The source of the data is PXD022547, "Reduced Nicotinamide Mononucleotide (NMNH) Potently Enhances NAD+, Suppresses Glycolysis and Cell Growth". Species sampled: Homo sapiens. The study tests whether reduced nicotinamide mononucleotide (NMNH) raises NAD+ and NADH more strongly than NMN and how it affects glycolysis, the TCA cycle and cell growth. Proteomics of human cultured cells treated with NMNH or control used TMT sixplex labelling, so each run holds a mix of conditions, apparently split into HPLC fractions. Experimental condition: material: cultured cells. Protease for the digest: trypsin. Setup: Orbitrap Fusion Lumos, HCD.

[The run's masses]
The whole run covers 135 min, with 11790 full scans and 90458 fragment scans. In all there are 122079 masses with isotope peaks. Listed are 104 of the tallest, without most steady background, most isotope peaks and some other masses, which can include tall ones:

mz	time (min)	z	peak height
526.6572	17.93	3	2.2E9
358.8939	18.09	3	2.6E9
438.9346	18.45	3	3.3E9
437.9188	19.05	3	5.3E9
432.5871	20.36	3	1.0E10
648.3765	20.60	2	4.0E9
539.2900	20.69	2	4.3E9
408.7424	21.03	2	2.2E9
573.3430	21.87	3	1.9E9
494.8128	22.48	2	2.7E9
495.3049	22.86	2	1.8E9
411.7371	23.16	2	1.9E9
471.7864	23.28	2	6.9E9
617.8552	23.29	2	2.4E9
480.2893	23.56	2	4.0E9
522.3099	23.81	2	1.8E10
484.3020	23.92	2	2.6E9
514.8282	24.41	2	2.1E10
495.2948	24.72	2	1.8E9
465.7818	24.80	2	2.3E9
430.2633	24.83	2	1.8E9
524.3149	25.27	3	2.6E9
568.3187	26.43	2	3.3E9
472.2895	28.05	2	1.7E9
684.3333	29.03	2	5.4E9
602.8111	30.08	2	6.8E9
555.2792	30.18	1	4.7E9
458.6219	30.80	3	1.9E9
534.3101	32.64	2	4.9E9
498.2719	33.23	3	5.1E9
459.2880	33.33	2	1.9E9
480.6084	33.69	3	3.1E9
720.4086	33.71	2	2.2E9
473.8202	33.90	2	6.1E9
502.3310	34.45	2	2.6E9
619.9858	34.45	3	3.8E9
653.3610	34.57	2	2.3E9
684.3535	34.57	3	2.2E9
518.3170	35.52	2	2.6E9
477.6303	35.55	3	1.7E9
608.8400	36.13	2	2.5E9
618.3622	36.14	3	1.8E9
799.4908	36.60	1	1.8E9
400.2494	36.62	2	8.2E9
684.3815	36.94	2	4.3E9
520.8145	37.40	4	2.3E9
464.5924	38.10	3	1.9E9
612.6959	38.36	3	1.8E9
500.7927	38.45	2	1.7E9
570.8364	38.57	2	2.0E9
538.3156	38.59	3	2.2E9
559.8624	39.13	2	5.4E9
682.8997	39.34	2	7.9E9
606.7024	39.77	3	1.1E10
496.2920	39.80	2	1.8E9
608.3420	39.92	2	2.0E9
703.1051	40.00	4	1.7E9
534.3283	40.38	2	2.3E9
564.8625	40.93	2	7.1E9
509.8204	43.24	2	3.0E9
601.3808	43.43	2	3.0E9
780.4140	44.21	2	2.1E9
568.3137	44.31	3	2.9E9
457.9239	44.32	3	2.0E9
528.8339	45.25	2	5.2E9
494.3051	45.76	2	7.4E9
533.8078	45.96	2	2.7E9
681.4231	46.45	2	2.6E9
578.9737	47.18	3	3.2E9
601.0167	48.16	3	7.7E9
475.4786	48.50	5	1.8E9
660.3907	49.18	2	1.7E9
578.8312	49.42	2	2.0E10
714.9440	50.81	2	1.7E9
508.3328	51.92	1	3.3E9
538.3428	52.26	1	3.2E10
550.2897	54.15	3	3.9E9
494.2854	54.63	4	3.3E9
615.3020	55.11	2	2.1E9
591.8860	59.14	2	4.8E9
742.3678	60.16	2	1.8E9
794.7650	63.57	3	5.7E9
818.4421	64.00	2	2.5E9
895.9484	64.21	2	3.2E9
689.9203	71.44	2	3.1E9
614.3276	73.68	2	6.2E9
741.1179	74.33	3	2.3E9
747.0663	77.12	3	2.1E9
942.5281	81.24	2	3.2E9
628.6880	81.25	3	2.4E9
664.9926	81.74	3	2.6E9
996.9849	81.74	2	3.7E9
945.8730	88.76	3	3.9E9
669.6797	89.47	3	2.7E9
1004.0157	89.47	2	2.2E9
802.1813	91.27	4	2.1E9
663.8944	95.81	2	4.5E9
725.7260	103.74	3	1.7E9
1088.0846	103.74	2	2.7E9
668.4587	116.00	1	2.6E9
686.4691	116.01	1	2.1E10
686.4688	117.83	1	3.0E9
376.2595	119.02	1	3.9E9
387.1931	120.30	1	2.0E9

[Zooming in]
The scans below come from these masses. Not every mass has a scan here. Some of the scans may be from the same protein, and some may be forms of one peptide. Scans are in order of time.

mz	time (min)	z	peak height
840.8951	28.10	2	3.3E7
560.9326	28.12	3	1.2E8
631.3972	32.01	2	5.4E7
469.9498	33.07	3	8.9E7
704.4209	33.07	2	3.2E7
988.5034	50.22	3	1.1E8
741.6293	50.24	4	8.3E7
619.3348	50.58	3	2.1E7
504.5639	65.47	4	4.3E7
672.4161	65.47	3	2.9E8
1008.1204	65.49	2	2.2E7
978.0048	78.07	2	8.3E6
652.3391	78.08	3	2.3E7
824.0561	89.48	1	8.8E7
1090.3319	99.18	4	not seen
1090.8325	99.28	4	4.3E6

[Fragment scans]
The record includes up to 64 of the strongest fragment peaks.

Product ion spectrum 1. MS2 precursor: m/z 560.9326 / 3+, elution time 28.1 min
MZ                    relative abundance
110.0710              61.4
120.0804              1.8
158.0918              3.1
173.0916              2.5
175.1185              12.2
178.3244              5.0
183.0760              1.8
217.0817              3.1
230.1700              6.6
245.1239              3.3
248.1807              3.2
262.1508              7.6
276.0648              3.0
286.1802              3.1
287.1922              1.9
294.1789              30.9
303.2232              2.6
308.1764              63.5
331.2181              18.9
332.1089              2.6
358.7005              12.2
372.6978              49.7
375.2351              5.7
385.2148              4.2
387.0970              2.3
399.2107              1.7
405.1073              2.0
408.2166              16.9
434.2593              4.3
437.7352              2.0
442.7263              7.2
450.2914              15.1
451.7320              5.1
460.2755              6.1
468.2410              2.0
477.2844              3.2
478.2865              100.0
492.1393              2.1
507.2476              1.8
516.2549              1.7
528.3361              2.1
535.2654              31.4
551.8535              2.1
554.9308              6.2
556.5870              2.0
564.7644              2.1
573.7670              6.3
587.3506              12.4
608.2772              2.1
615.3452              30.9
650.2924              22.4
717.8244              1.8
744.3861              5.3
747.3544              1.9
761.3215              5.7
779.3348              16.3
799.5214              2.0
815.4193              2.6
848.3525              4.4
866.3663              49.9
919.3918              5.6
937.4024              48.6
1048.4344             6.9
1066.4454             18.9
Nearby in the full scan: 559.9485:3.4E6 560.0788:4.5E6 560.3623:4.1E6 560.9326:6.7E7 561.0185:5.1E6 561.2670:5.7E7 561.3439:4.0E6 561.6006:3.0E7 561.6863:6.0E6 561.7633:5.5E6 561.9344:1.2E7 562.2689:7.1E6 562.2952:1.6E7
Annotated peaks: 175.1185 -> y1 +R; 262.1508 -> y2 +S; 375.2351 -> y3 +I; 535.2654 -> y4 +C[Carbamidomethyl]; 650.2924 -> y5 +D; 779.3348 -> y6 +E; 866.3663 -> y7 +S; 937.4024 -> y8 +A; 1066.4454 -> y9 +E; 331.2181 -> b1 +[TMT6plex]-T; 478.2865 -> b2 +F; 615.3452 -> b3 +H; 308.1764 -> b3++; 744.3861 -> b4 +E; 372.6978 -> b4++; 815.4193 -> b5 +A; 408.2166 -> b5++; 451.7320 -> b6++ +S; 516.2549 -> b7++ +E; 573.7670 -> b8++ +D; 158.0918 -> y1-NH3; 245.1239 -> y2-NH3; 761.3215 -> y6-H2O; 848.3525 -> y7-H2O; 919.3918 -> y8-H2O; 1048.4344 -> y9-H2O; 460.2755 -> b2-H2O; 399.2107 -> b5-H2O++; 442.7263 -> b6-H2O++; 507.2476 -> b7-H2O++; 564.7644 -> b8-H2O++; 303.2232 -> a1; 450.2914 -> a2; 587.3506 -> a3; 554.9308 -> precursor-H2O+++; 217.0817 -> SE internal; 276.0648 -> DC[Carbamidomethyl] internal; 332.1089 -> SED internal; 387.0970 -> EDC[Carbamidomethyl]-H2O internal; 405.1073 -> EDC[Carbamidomethyl] internal; 492.1393 -> SEDC[Carbamidomethyl] internal; 110.0710 -> imm H; 120.0804 -> imm F; 230.1700 -> whole tag
Candidates, best first:
#1 [TMT6plex]-TFHEASEDC[Carbamidomethyl]ISR: very strong, 99%

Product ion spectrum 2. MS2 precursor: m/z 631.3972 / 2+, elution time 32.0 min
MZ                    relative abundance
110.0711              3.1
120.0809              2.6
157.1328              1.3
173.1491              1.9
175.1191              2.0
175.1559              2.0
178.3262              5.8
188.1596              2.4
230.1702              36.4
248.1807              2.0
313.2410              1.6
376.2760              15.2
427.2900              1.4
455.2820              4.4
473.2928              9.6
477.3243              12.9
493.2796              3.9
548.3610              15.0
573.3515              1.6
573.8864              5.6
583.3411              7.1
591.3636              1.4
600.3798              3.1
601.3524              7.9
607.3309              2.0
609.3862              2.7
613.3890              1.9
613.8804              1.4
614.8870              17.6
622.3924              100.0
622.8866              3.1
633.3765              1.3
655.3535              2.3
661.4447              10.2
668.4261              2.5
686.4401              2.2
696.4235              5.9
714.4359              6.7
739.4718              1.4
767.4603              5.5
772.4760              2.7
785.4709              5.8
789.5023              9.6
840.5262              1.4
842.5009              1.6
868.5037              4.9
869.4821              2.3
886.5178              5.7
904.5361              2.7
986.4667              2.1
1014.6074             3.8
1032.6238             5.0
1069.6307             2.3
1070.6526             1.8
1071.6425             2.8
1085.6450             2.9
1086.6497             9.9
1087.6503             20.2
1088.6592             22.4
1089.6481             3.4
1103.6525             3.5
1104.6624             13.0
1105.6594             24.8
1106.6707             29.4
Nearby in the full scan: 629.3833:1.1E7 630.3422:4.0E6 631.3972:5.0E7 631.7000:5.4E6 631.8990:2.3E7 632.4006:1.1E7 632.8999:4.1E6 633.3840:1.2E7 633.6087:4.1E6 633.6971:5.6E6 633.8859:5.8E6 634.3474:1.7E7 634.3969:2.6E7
Annotated peaks: 376.2760 -> y1 +K[TMT6plex]; 477.3243 -> y2 +T; 591.3636 -> y3 +N; 789.5023 -> y5 +VV; 904.5361 -> y6 +D; 473.2928 -> b2 +[TMT6plex]-KD; 785.4709 -> b5 +VVN; 886.5178 -> b6 +T; 573.3515 -> y3-H2O; 772.4760 -> y5-NH3; 455.2820 -> b2-H2O; 767.4603 -> b5-H2O; 868.5037 -> b6-H2O; 622.3924 -> precursor-H2O++; 622.8866 -> precursor-NH3++; 230.1702 -> whole tag
Candidates, best first:
#1 [TMT6plex]-KDVVNTK[TMT6plex]: weak, 45%
#2 K[TMT6plex]DVVNTK[TMT6plex]: very weak, 15%
#3 something unlisted: weak, 40%

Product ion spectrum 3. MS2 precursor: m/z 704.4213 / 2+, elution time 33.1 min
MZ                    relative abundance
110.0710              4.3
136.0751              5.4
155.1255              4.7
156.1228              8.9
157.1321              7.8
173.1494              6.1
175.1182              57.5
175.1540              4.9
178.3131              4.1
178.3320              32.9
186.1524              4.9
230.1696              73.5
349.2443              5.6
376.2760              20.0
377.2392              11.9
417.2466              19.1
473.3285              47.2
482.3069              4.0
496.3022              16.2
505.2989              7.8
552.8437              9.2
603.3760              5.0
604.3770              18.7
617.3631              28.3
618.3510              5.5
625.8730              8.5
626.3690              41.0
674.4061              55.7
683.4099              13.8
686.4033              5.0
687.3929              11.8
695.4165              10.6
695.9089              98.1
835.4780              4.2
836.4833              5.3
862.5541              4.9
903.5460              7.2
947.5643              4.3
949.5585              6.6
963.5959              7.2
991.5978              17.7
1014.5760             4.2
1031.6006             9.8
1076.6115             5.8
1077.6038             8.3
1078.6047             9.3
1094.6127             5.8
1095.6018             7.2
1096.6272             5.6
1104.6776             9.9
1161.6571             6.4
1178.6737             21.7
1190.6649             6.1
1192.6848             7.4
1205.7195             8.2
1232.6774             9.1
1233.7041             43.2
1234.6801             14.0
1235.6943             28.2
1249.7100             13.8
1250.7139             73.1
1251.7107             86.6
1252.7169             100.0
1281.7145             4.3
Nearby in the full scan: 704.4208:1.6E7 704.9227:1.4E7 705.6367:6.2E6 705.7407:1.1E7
Annotated peaks: 175.1182 -> y1 +R; 417.2466 -> y3 +LE; 903.5460 -> y5 +K[TMT6plex]E; 1031.6006 -> y6 +Q; 377.2392 -> b1 +[TMT6plex]-F; 505.2989 -> b2 +Q; 862.5541 -> b3 +K[TMT6plex]; 991.5978 -> b4 +E; 496.3022 -> b4++; 1104.6776 -> b5 +L; 552.8437 -> b5++; 1233.7041 -> b6 +E; 617.3631 -> b6++; 1014.5760 -> y6-NH3; 349.2443 -> a1; 963.5959 -> a4; 695.4165 -> precursor-H2O++; 695.9089 -> precursor-NH3++; 230.1696 -> whole tag
Candidates, best first:
#1 [TMT6plex]-FQK[TMT6plex]ELER: very strong, 98%

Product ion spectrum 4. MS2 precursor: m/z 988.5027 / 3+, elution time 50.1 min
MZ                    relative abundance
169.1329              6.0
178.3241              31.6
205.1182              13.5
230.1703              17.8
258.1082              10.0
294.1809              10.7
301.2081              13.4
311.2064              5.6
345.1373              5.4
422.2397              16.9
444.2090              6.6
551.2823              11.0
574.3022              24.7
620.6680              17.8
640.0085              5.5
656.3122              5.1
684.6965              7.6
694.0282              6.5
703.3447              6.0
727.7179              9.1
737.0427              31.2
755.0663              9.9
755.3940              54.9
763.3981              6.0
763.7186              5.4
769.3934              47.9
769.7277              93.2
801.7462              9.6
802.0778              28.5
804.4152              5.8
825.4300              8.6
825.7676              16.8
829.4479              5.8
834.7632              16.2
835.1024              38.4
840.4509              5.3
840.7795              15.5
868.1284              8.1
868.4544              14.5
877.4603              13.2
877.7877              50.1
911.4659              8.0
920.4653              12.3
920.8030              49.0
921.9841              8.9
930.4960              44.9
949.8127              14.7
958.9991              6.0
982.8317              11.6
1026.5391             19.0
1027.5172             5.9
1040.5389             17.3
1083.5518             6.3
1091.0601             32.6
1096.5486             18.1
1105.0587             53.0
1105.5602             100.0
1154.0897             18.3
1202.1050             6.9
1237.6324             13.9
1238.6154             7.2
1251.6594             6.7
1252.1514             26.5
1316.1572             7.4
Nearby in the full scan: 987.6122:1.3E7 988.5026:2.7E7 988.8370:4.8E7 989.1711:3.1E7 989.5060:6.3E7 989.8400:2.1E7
Annotated peaks: 205.1182 -> y2 +SV; 755.3940 -> y7; 301.2081 -> b1 +[TMT6plex]-A; 574.3022 -> b4 +TGD; 703.3447 -> b5 +E; 930.4960 -> b14++; 958.9991 -> b15++ +G; 1040.5389 -> b16++ +Y; 1105.0587 -> b17++ +E; 1202.1050 -> b19++ +PP; 444.2090 -> y4-H2O; 921.9841 -> b14-NH3++; 1096.5486 -> b17-NH3++; 982.8317 -> precursor-NH3+++; 294.1809 -> PPV internal; 345.1373 -> QES internal; 422.2397 -> PPVQ internal; 551.2823 -> PPVQE internal; 230.1703 -> whole tag; 1105.5602 -> b17++ isotope
Candidates, best first:
#1 [TMT6plex]-ATGDETGAK[TMT6plex]VERADGYEPPVQESV: strong, 90%

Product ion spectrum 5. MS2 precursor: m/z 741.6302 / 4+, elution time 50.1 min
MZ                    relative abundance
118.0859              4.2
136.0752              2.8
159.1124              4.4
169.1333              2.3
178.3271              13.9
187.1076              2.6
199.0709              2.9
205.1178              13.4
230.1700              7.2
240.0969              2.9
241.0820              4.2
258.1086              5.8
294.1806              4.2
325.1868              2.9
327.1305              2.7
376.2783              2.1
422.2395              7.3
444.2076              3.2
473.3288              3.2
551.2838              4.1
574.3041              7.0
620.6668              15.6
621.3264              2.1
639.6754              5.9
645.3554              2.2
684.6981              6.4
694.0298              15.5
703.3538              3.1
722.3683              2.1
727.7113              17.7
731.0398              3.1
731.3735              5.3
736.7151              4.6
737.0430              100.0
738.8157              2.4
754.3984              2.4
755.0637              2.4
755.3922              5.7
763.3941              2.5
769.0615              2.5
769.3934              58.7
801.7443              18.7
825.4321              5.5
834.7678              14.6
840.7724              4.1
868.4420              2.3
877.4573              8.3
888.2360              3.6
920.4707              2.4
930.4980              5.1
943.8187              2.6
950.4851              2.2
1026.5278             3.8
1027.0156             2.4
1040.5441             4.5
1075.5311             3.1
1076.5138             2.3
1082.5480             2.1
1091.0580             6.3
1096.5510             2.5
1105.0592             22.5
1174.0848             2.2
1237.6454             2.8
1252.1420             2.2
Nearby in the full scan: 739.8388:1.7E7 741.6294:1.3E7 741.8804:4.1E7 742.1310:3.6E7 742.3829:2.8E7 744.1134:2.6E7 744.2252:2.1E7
The same neutral mass as scan 4, at another charge and at about the same time. Recurring here: scan 4's b4, b5, b14++, b16++, b17++, y2 and y7.
Annotated peaks: 118.0859 -> y1 +V; 205.1178 -> y2 +S; 755.3922 -> y7; 754.3984 -> y19+++; 574.3041 -> b4; 703.3538 -> b5 +E; 645.3554 -> b9++; 930.4980 -> b14++; 620.6668 -> b14+++; 639.6754 -> b15+++ +G; 1040.5441 -> b16++ +Y; 694.0298 -> b16+++; 1105.0592 -> b17++ +E; 737.0430 -> b17+++; 769.3934 -> b18+++ +P; 801.7443 -> b19+++ +P; 834.7678 -> b20+++ +V; 877.4573 -> b21+++ +Q; 920.4707 -> b22+++ +E; 187.1076 -> y2-H2O; 444.2076 -> y4-H2O; 950.4851 -> b15-NH3++; 1096.5510 -> b17-NH3++; 240.0969 -> QE-H2O internal; 258.1086 -> QE internal; 294.1806 -> PPV internal; 325.1868 -> PVQ internal; 422.2395 -> PPVQ internal; 551.2838 -> PPVQE internal; 136.0752 -> imm Y; 230.1700 -> whole tag
Candidates, best first:
#1 [TMT6plex]-ATGDETGAK[TMT6plex]VERADGYEPPVQESV: very strong, 99%

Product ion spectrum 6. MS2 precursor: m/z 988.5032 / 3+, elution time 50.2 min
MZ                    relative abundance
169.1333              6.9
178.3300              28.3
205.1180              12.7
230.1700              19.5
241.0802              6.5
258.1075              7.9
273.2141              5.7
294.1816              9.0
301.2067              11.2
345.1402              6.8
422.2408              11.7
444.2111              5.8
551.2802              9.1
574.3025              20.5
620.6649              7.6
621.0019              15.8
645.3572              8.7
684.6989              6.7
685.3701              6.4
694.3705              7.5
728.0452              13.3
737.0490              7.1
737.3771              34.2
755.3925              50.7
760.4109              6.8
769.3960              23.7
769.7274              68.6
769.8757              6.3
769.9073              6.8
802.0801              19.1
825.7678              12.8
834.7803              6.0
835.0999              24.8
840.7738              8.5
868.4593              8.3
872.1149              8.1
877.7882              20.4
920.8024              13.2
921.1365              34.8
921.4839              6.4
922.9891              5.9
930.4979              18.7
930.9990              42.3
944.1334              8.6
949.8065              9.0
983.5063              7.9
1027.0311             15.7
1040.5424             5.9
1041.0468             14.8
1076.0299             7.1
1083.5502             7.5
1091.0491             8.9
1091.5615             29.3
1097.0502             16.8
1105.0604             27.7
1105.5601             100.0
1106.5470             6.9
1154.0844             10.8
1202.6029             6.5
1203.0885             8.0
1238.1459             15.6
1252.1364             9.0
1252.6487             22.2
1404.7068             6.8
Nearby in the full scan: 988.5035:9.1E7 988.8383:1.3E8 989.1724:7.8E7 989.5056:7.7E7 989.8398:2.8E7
The same precursor as scan 4 and at about the same time. Shared peaks include that scan's b1, b4, b14++, b16++, b17++, y2 and y7.
Annotated peaks: 205.1180 -> y2 +SV; 755.3925 -> y7; 301.2067 -> b1 +[TMT6plex]-A; 574.3025 -> b4 +TGD; 645.3572 -> b9++; 930.4979 -> b14++; 1040.5424 -> b16++ +GY; 1105.0604 -> b17++ +E; 444.2111 -> y4-H2O; 737.3771 -> y7-H2O; 921.4839 -> b14-H2O++; 273.2141 -> a1; 294.1816 -> PPV internal; 345.1402 -> QES internal; 422.2408 -> PPVQ internal; 551.2802 -> PPVQE internal; 230.1700 -> whole tag
Candidates, best first:
#1 [TMT6plex]-ATGDETGAK[TMT6plex]VERADGYEPPVQESV: strong, 90%

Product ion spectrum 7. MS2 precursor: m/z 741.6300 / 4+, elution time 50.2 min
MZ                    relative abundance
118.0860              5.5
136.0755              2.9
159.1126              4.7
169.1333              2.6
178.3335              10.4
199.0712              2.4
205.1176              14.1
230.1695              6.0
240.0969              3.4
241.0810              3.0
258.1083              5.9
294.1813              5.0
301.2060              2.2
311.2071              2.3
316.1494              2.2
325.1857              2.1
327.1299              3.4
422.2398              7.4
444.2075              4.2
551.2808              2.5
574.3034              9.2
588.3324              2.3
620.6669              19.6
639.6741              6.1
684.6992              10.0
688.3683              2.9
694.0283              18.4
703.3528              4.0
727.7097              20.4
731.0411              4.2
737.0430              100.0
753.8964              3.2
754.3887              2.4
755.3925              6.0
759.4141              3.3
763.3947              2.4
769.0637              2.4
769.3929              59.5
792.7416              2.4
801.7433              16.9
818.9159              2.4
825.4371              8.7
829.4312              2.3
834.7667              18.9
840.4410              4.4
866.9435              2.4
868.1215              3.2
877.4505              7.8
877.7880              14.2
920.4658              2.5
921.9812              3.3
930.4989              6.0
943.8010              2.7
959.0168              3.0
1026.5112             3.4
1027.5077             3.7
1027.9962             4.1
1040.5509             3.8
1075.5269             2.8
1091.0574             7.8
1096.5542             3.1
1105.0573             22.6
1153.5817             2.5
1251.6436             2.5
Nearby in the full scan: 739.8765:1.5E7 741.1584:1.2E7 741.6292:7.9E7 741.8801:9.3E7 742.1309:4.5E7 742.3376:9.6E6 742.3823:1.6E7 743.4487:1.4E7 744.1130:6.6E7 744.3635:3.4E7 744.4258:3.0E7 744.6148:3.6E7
The same precursor as scan 5 and at about the same time. The peaks in common include scan 5's b19+++, b20+++, b21+++, b22+++, y1, y2, y7 and y19+++.
Annotated peaks: 118.0860 -> y1 +V; 205.1176 -> y2 +S; 755.3925 -> y7; 754.3887 -> y19+++; 301.2060 -> b1 +[TMT6plex]-A; 574.3034 -> b4 +TGD; 703.3528 -> b5 +E; 759.4141 -> b11++; 930.4989 -> b14++ +RAD; 620.6669 -> b14+++; 959.0168 -> b15++ +G; 639.6741 -> b15+++; 694.0283 -> b16+++ +Y; 1105.0573 -> b17++ +E; 737.0430 -> b17+++; 1153.5817 -> b18++ +P; 769.3929 -> b18+++; 801.7433 -> b19+++ +P; 1251.6436 -> b20++ +V; 834.7667 -> b20+++; 877.4505 -> b21+++ +Q; 920.4658 -> b22+++ +E; 316.1494 -> y3-H2O; 444.2075 -> y4-H2O; 921.9812 -> b14-NH3++; 1096.5542 -> b17-NH3++; 240.0969 -> QE-H2O internal; 258.1083 -> QE internal; 294.1813 -> PPV internal; 325.1857 -> PVQ internal; 422.2398 -> PPVQ internal; 551.2808 -> PPVQE internal; 136.0755 -> imm Y; 230.1695 -> whole tag; 877.7880 -> b21+++ isotope
Candidates, best first:
#1 [TMT6plex]-ATGDETGAK[TMT6plex]VERADGYEPPVQESV: very strong, 99%

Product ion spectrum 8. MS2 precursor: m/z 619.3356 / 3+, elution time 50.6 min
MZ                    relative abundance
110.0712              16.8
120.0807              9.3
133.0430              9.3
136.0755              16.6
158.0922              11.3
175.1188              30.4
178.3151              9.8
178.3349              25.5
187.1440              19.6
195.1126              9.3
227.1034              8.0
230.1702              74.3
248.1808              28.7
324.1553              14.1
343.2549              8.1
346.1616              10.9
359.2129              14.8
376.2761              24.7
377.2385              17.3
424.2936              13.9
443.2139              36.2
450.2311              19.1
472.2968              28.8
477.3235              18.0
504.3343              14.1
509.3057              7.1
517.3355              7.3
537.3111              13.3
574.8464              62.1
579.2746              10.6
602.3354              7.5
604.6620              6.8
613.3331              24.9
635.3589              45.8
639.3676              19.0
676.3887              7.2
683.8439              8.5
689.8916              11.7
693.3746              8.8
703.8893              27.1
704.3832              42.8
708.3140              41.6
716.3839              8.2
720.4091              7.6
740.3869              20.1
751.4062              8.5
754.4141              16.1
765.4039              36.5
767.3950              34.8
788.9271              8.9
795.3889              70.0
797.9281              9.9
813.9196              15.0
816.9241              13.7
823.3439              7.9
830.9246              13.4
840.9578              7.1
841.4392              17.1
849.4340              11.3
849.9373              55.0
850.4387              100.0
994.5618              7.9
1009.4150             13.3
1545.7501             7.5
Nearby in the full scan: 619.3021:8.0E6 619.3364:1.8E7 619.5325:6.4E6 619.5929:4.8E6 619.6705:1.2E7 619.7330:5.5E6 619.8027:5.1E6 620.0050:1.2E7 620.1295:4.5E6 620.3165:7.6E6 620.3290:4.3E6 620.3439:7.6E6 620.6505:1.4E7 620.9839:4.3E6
Annotated peaks: 175.1188 -> y1 +R; 450.2311 -> y4 +TSS; 579.2746 -> y5 +E; 708.3140 -> y6 +E; 823.3439 -> y7 +D; 1009.4150 -> y8 +W; 683.8439 -> y9++ +K[TMT6plex]; 740.3869 -> y10++ +I; 377.2385 -> b1 +[TMT6plex]-F; 424.2936 -> b3++ +IK[TMT6plex]; 517.3355 -> b4++ +W; 574.8464 -> b5++ +D; 639.3676 -> b6++ +E; 703.8893 -> b7++ +E; 754.4141 -> b8++ +T; 797.9281 -> b9++ +S; 841.4392 -> b10++ +S; 158.0922 -> y1-NH3; 788.9271 -> b9-H2O++; 613.3331 -> precursor-H2O+++; 120.0807 -> imm F; 230.1702 -> whole tag
Candidates, best first:
#1 [TMT6plex]-FIK[TMT6plex]WDEETSSR: very strong, 99%

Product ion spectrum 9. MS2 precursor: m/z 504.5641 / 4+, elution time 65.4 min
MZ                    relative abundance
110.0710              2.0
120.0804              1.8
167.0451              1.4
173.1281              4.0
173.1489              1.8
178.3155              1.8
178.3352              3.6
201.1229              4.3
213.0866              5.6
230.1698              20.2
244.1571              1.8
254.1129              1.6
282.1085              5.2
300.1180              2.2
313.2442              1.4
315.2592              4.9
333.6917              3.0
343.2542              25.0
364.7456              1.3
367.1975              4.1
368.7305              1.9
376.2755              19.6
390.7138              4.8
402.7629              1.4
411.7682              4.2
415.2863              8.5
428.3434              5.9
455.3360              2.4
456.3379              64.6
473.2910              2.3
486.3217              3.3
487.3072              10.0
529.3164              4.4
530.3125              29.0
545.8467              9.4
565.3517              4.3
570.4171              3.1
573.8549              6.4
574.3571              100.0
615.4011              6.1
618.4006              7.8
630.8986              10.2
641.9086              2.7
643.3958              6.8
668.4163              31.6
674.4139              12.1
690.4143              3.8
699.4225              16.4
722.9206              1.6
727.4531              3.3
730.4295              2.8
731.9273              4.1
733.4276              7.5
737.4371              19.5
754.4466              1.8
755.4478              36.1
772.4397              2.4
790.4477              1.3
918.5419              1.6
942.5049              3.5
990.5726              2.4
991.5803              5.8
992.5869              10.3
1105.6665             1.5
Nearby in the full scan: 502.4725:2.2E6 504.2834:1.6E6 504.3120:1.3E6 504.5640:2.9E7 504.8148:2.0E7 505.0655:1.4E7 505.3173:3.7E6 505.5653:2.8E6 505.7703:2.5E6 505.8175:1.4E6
Annotated peaks: 376.2755 -> y1 +K[TMT6plex]; 618.4006 -> y3 +IE; 733.4276 -> y4 +D; 545.8467 -> y5++ +K[TMT6plex]; 574.3571 -> y6++ +G; 630.8986 -> y7++ +I; 674.4139 -> y8++ +S; 731.9273 -> y9++ +D; 343.2542 -> b1 +[TMT6plex]-L; 456.3379 -> b2 +I; 668.4163 -> b4 +PD; 755.4478 -> b5 +S; 641.9086 -> b8++ +IGK[TMT6plex]; 699.4225 -> b9++ +D; 487.3072 -> y2-H2O; 244.1571 -> y2-H2O++; 565.3517 -> y6-H2O++; 722.9206 -> y9-H2O++; 737.4371 -> b5-H2O; 690.4143 -> b9-H2O++; 315.2592 -> a1; 428.3434 -> a2; 727.4531 -> a5; 173.1281 -> SI-CO internal; 201.1229 -> SI internal; 213.0866 -> PD internal; 282.1085 -> PDS-H2O internal; 300.1180 -> PDS internal; 415.2863 -> GK[TMT6plex] internal; 473.2910 -> K[TMT6plex]D internal; 530.3125 -> GK[TMT6plex]D internal; 615.4011 -> SIGK[TMT6plex] internal; 643.3958 -> IGK[TMT6plex]D internal; 230.1698 -> whole tag
Candidates, best first:
#1 [TMT6plex]-LIPDSIGK[TMT6plex]DIEK[TMT6plex]: very strong, 99%

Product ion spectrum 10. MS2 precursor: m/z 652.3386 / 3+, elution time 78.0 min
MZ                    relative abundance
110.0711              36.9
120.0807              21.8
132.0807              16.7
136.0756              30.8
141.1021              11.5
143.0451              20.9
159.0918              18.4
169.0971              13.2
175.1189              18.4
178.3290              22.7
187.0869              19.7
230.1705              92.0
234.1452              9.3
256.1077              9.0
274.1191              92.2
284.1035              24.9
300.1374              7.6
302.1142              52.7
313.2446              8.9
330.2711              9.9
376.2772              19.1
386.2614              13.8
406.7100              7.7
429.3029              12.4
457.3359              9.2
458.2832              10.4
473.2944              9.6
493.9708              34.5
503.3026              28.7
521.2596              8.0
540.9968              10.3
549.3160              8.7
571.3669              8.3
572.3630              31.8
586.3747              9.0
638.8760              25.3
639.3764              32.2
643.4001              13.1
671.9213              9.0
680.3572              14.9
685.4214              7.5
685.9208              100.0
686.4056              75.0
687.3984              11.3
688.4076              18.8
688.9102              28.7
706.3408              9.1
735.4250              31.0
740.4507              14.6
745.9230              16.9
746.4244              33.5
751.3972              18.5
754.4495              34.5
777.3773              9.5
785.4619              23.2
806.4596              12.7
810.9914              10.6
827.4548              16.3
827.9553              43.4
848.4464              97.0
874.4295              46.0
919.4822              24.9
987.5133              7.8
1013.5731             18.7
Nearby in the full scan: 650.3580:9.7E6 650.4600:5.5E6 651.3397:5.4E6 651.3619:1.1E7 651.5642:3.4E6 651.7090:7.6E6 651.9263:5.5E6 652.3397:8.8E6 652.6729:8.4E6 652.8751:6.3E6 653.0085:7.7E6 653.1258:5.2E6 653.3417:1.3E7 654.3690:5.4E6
Annotated peaks: 175.1189 -> y1 +R; 549.3160 -> y4 +FNI; 680.3572 -> y5 +M; 751.3972 -> y6 +A; 848.4464 -> y7 +P; 919.4822 -> y8 +A; 638.8760 -> y9++ +K[TMT6plex]; 688.4076 -> y10++ +V; 745.9230 -> y11++ +D; 827.4548 -> y12++ +Y; 302.1142 -> b2 +DW; 284.1035 -> b2-H2O; 274.1191 -> a2; 300.1374 -> PAM internal; 572.3630 -> DVK[TMT6plex] internal; 643.4001 -> DVK[TMT6plex]A internal; 735.4250 -> YDVK[TMT6plex] internal; 120.0807 -> imm F; 136.0756 -> imm Y; 159.0918 -> imm W; 230.1705 -> whole tag; 639.3764 -> y9++ isotope; 688.9102 -> y10++ isotope
Candidates, best first:
#1 DWYDVK[TMT6plex]APAMFNIR: very strong, 99%

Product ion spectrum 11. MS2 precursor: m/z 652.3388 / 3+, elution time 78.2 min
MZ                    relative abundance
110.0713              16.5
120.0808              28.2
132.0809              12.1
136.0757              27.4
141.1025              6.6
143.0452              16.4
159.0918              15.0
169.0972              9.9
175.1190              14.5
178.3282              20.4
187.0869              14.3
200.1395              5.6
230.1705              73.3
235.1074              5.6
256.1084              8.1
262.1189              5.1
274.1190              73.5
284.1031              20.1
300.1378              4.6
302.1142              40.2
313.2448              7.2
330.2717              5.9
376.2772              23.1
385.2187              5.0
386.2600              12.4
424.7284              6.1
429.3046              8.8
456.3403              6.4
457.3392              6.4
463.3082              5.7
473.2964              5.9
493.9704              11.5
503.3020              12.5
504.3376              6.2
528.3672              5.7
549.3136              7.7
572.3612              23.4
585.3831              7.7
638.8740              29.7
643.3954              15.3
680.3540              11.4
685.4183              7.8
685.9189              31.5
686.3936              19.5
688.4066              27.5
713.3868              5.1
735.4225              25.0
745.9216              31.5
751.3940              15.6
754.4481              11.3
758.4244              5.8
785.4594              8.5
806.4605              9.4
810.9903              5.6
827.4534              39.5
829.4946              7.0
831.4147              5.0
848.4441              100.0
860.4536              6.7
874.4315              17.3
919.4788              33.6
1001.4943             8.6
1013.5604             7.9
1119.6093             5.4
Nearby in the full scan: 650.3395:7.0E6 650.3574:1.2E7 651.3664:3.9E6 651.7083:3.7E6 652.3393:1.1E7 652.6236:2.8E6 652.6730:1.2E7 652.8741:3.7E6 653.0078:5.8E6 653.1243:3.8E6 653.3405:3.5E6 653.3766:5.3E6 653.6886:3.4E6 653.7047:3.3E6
The same precursor as scan 10 and at about the same time. Shared peaks include that scan's y5, y6, y7, y8, y9++, y10++, y11++ and y12++.
Annotated peaks: 175.1190 -> y1 +R; 549.3136 -> y4 +FNI; 680.3540 -> y5 +M; 751.3940 -> y6 +A; 848.4441 -> y7 +P; 424.7284 -> y7++; 919.4788 -> y8 +A; 638.8740 -> y9++ +K[TMT6plex]; 688.4066 -> y10++ +V; 745.9216 -> y11++ +D; 827.4534 -> y12++ +Y; 302.1142 -> b2 +DW; 385.2187 -> y3-NH3; 831.4147 -> y7-NH3; 284.1031 -> b2-H2O; 274.1190 -> a2; 141.1025 -> AP-CO internal; 169.0972 -> AP internal; 262.1189 -> FN internal; 300.1378 -> PAM internal; 429.3046 -> K[TMT6plex]A internal; 528.3672 -> VK[TMT6plex]A internal; 572.3612 -> DVK[TMT6plex] internal; 643.3954 -> DVK[TMT6plex]A internal; 735.4225 -> YDVK[TMT6plex] internal; 120.0808 -> imm F; 136.0757 -> imm Y; 159.0918 -> imm W; 230.1705 -> whole tag
Candidates, best first:
#1 DWYDVK[TMT6plex]APAMFNIR: very strong, 99%

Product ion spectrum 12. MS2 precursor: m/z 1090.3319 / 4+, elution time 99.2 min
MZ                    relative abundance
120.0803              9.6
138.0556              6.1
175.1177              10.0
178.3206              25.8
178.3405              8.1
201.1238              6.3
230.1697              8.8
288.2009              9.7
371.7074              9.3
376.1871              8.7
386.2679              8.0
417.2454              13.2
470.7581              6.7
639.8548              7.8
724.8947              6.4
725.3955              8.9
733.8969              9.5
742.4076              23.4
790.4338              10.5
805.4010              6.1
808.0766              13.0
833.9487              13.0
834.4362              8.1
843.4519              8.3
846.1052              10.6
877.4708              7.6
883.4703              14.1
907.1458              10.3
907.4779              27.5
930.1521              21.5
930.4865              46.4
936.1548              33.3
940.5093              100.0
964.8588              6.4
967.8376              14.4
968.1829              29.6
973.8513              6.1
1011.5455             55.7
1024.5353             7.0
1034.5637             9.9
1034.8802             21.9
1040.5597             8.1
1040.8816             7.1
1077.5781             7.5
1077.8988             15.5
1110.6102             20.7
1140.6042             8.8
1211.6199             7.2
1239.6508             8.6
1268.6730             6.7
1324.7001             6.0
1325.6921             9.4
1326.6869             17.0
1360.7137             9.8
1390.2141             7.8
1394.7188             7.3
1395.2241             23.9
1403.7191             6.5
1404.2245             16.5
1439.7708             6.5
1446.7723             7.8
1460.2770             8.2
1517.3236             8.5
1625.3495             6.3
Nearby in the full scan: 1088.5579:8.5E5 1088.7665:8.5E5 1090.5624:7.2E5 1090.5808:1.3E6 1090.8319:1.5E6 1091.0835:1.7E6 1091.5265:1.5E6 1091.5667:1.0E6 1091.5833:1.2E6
Annotated peaks: 175.1177 -> y1 +R; 288.2009 -> y2 +L; 417.2454 -> y3 +E; 742.4076 -> y6 +PLD; 371.7074 -> y6++; 843.4519 -> y7 +T; 940.5093 -> y8 +P; 470.7581 -> y8++; 1011.5455 -> y9 +A; 1110.6102 -> y10 +V; 1239.6508 -> y11 +E; 1326.6869 -> y12 +S; 1439.7708 -> y13 +L; 1390.2141 -> y26++; 1446.7723 -> y27++ +L; 964.8588 -> y27+++; 386.2679 -> b1 +[TMT6plex]-R; 639.8548 -> b11++; 733.8969 -> b13++ +TS; 790.4338 -> b14++ +L; 833.9487 -> b15++ +S; 877.4708 -> b16++ +S; 1211.6199 -> b22++; 808.0766 -> b22+++; 1324.7001 -> b24++ +LI; 883.4703 -> b24+++; 907.1458 -> b25+++ +A; 1403.7191 -> b26++ +S; 936.1548 -> b26+++; 1460.2770 -> b27++ +I; 973.8513 -> b27+++; 1040.5597 -> b29+++ +LS; 725.3955 -> y6-NH3; 724.8947 -> b13-H2O++; 1394.7188 -> b26-H2O++; 1395.2241 -> b26-NH3++; 201.1238 -> SL internal; 230.1697 -> whole tag; 907.4779 -> b25+++ isotope; 1404.2245 -> b26++ isotope
Candidates, best first:
#1 [TMT6plex]-RPPGPTTSPASTSLSSPGQRDDLIASILSEVAPTPLDELR: very strong, 99%

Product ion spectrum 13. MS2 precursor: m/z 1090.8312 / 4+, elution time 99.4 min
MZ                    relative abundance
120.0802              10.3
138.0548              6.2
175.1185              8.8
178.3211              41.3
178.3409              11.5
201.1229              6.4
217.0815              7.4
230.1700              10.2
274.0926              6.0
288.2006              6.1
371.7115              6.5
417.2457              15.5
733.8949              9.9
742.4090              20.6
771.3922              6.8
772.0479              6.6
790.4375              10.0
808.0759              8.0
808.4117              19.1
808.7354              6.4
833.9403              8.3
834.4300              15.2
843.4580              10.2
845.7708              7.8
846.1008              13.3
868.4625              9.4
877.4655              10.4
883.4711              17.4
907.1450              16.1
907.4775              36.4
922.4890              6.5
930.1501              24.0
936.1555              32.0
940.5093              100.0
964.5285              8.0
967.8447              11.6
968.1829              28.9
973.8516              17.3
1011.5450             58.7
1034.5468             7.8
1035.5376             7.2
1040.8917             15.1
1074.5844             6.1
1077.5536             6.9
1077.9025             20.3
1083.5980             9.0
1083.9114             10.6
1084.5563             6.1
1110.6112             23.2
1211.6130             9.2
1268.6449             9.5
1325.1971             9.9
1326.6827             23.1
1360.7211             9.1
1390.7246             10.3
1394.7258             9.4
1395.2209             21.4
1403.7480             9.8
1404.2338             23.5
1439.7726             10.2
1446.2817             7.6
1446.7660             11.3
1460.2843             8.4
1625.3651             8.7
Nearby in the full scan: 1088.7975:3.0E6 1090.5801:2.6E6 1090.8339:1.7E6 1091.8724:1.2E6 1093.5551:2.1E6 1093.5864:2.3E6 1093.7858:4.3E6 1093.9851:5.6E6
Annotated peaks: 175.1185 -> y1 +R; 288.2006 -> y2 +L; 417.2457 -> y3 +E; 742.4090 -> y6 +PLD; 371.7115 -> y6++; 843.4580 -> y7 +T; 940.5093 -> y8 +P; 1011.5450 -> y9 +A; 1110.6112 -> y10 +V; 1326.6827 -> y12 +SE; 1439.7726 -> y13 +L; 1446.7660 -> y27++; 733.8949 -> b13++; 790.4375 -> b14++ +L; 877.4655 -> b16++ +SS; 1211.6130 -> b22++; 808.0759 -> b22+++; 845.7708 -> b23+++ +L; 883.4711 -> b24+++ +I; 907.1450 -> b25+++ +A; 936.1555 -> b26+++ +S; 1460.2843 -> b27++ +I; 973.8516 -> b27+++; 922.4890 -> y8-H2O; 868.4625 -> b16-H2O++; 1394.7258 -> b26-H2O++; 1395.2209 -> b26-NH3++; 201.1229 -> SL internal; 217.0815 -> SE internal; 230.1700 -> whole tag; 808.4117 -> b22+++ isotope; 846.1008 -> b23+++ isotope; 907.4775 -> b25+++ isotope
Candidates, best first:
#1 [TMT6plex]-RPPGPTTSPASTSLSSPGQRDDLIASILSEVAPTPLDELR picked at isotope +2: strong, 85%
#2 something unlisted: very weak, 15%

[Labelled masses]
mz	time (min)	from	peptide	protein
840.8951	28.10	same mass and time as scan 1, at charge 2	[TMT6plex]-TFHEASEDC[Carbamidomethyl]ISR	CLEC3B
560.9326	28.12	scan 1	[TMT6plex]-TFHEASEDC[Carbamidomethyl]ISR	CLEC3B
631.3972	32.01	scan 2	[TMT6plex]-KDVVNTK[TMT6plex] (only a guess)	CLEC3B, if the peptide is right
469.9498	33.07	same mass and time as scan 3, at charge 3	[TMT6plex]-FQK[TMT6plex]ELER	MRPL44
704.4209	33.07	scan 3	[TMT6plex]-FQK[TMT6plex]ELER	MRPL44
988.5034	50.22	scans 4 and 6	[TMT6plex]-ATGDETGAK[TMT6plex]VERADGYEPPVQESV	RPS3A
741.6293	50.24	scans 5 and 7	[TMT6plex]-ATGDETGAK[TMT6plex]VERADGYEPPVQESV	RPS3A
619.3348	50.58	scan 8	[TMT6plex]-FIK[TMT6plex]WDEETSSR	PLCB3
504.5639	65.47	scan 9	[TMT6plex]-LIPDSIGK[TMT6plex]DIEK[TMT6plex]	RPS3A
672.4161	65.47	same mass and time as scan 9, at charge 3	[TMT6plex]-LIPDSIGK[TMT6plex]DIEK[TMT6plex]	RPS3A
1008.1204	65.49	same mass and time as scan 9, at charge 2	[TMT6plex]-LIPDSIGK[TMT6plex]DIEK[TMT6plex]	RPS3A
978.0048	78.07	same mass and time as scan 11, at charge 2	DWYDVK[TMT6plex]APAMFNIR	RPS3A
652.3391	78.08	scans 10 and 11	DWYDVK[TMT6plex]APAMFNIR	RPS3A
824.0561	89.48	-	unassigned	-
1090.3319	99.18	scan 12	[TMT6plex]-RPPGPTTSPASTSLSSPGQRDDLIASILSEVAPTPLDELR	PLCB3
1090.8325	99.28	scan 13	[TMT6plex]-RPPGPTTSPASTSLSSPGQRDDLIASILSEVAPTPLDELR picked at isotope +2	PLCB3

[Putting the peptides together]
- Scans 4, 5, 6, 7, 9, 10 and 11: 3 peptides of Small ribosomal subunit protein eS1 (RPS3A, P61247). These scans cover residues 29-42, 188-199 and 241-264 of its 264 residues.
- Scans 8, 12 and 13: 2 peptides of 1-phosphatidylinositol 4,5-bisphosphate phosphodiesterase beta-3 (PLCB3, Q01970). These scans cover residues 28-38 and 919-958 of its 1234 residues.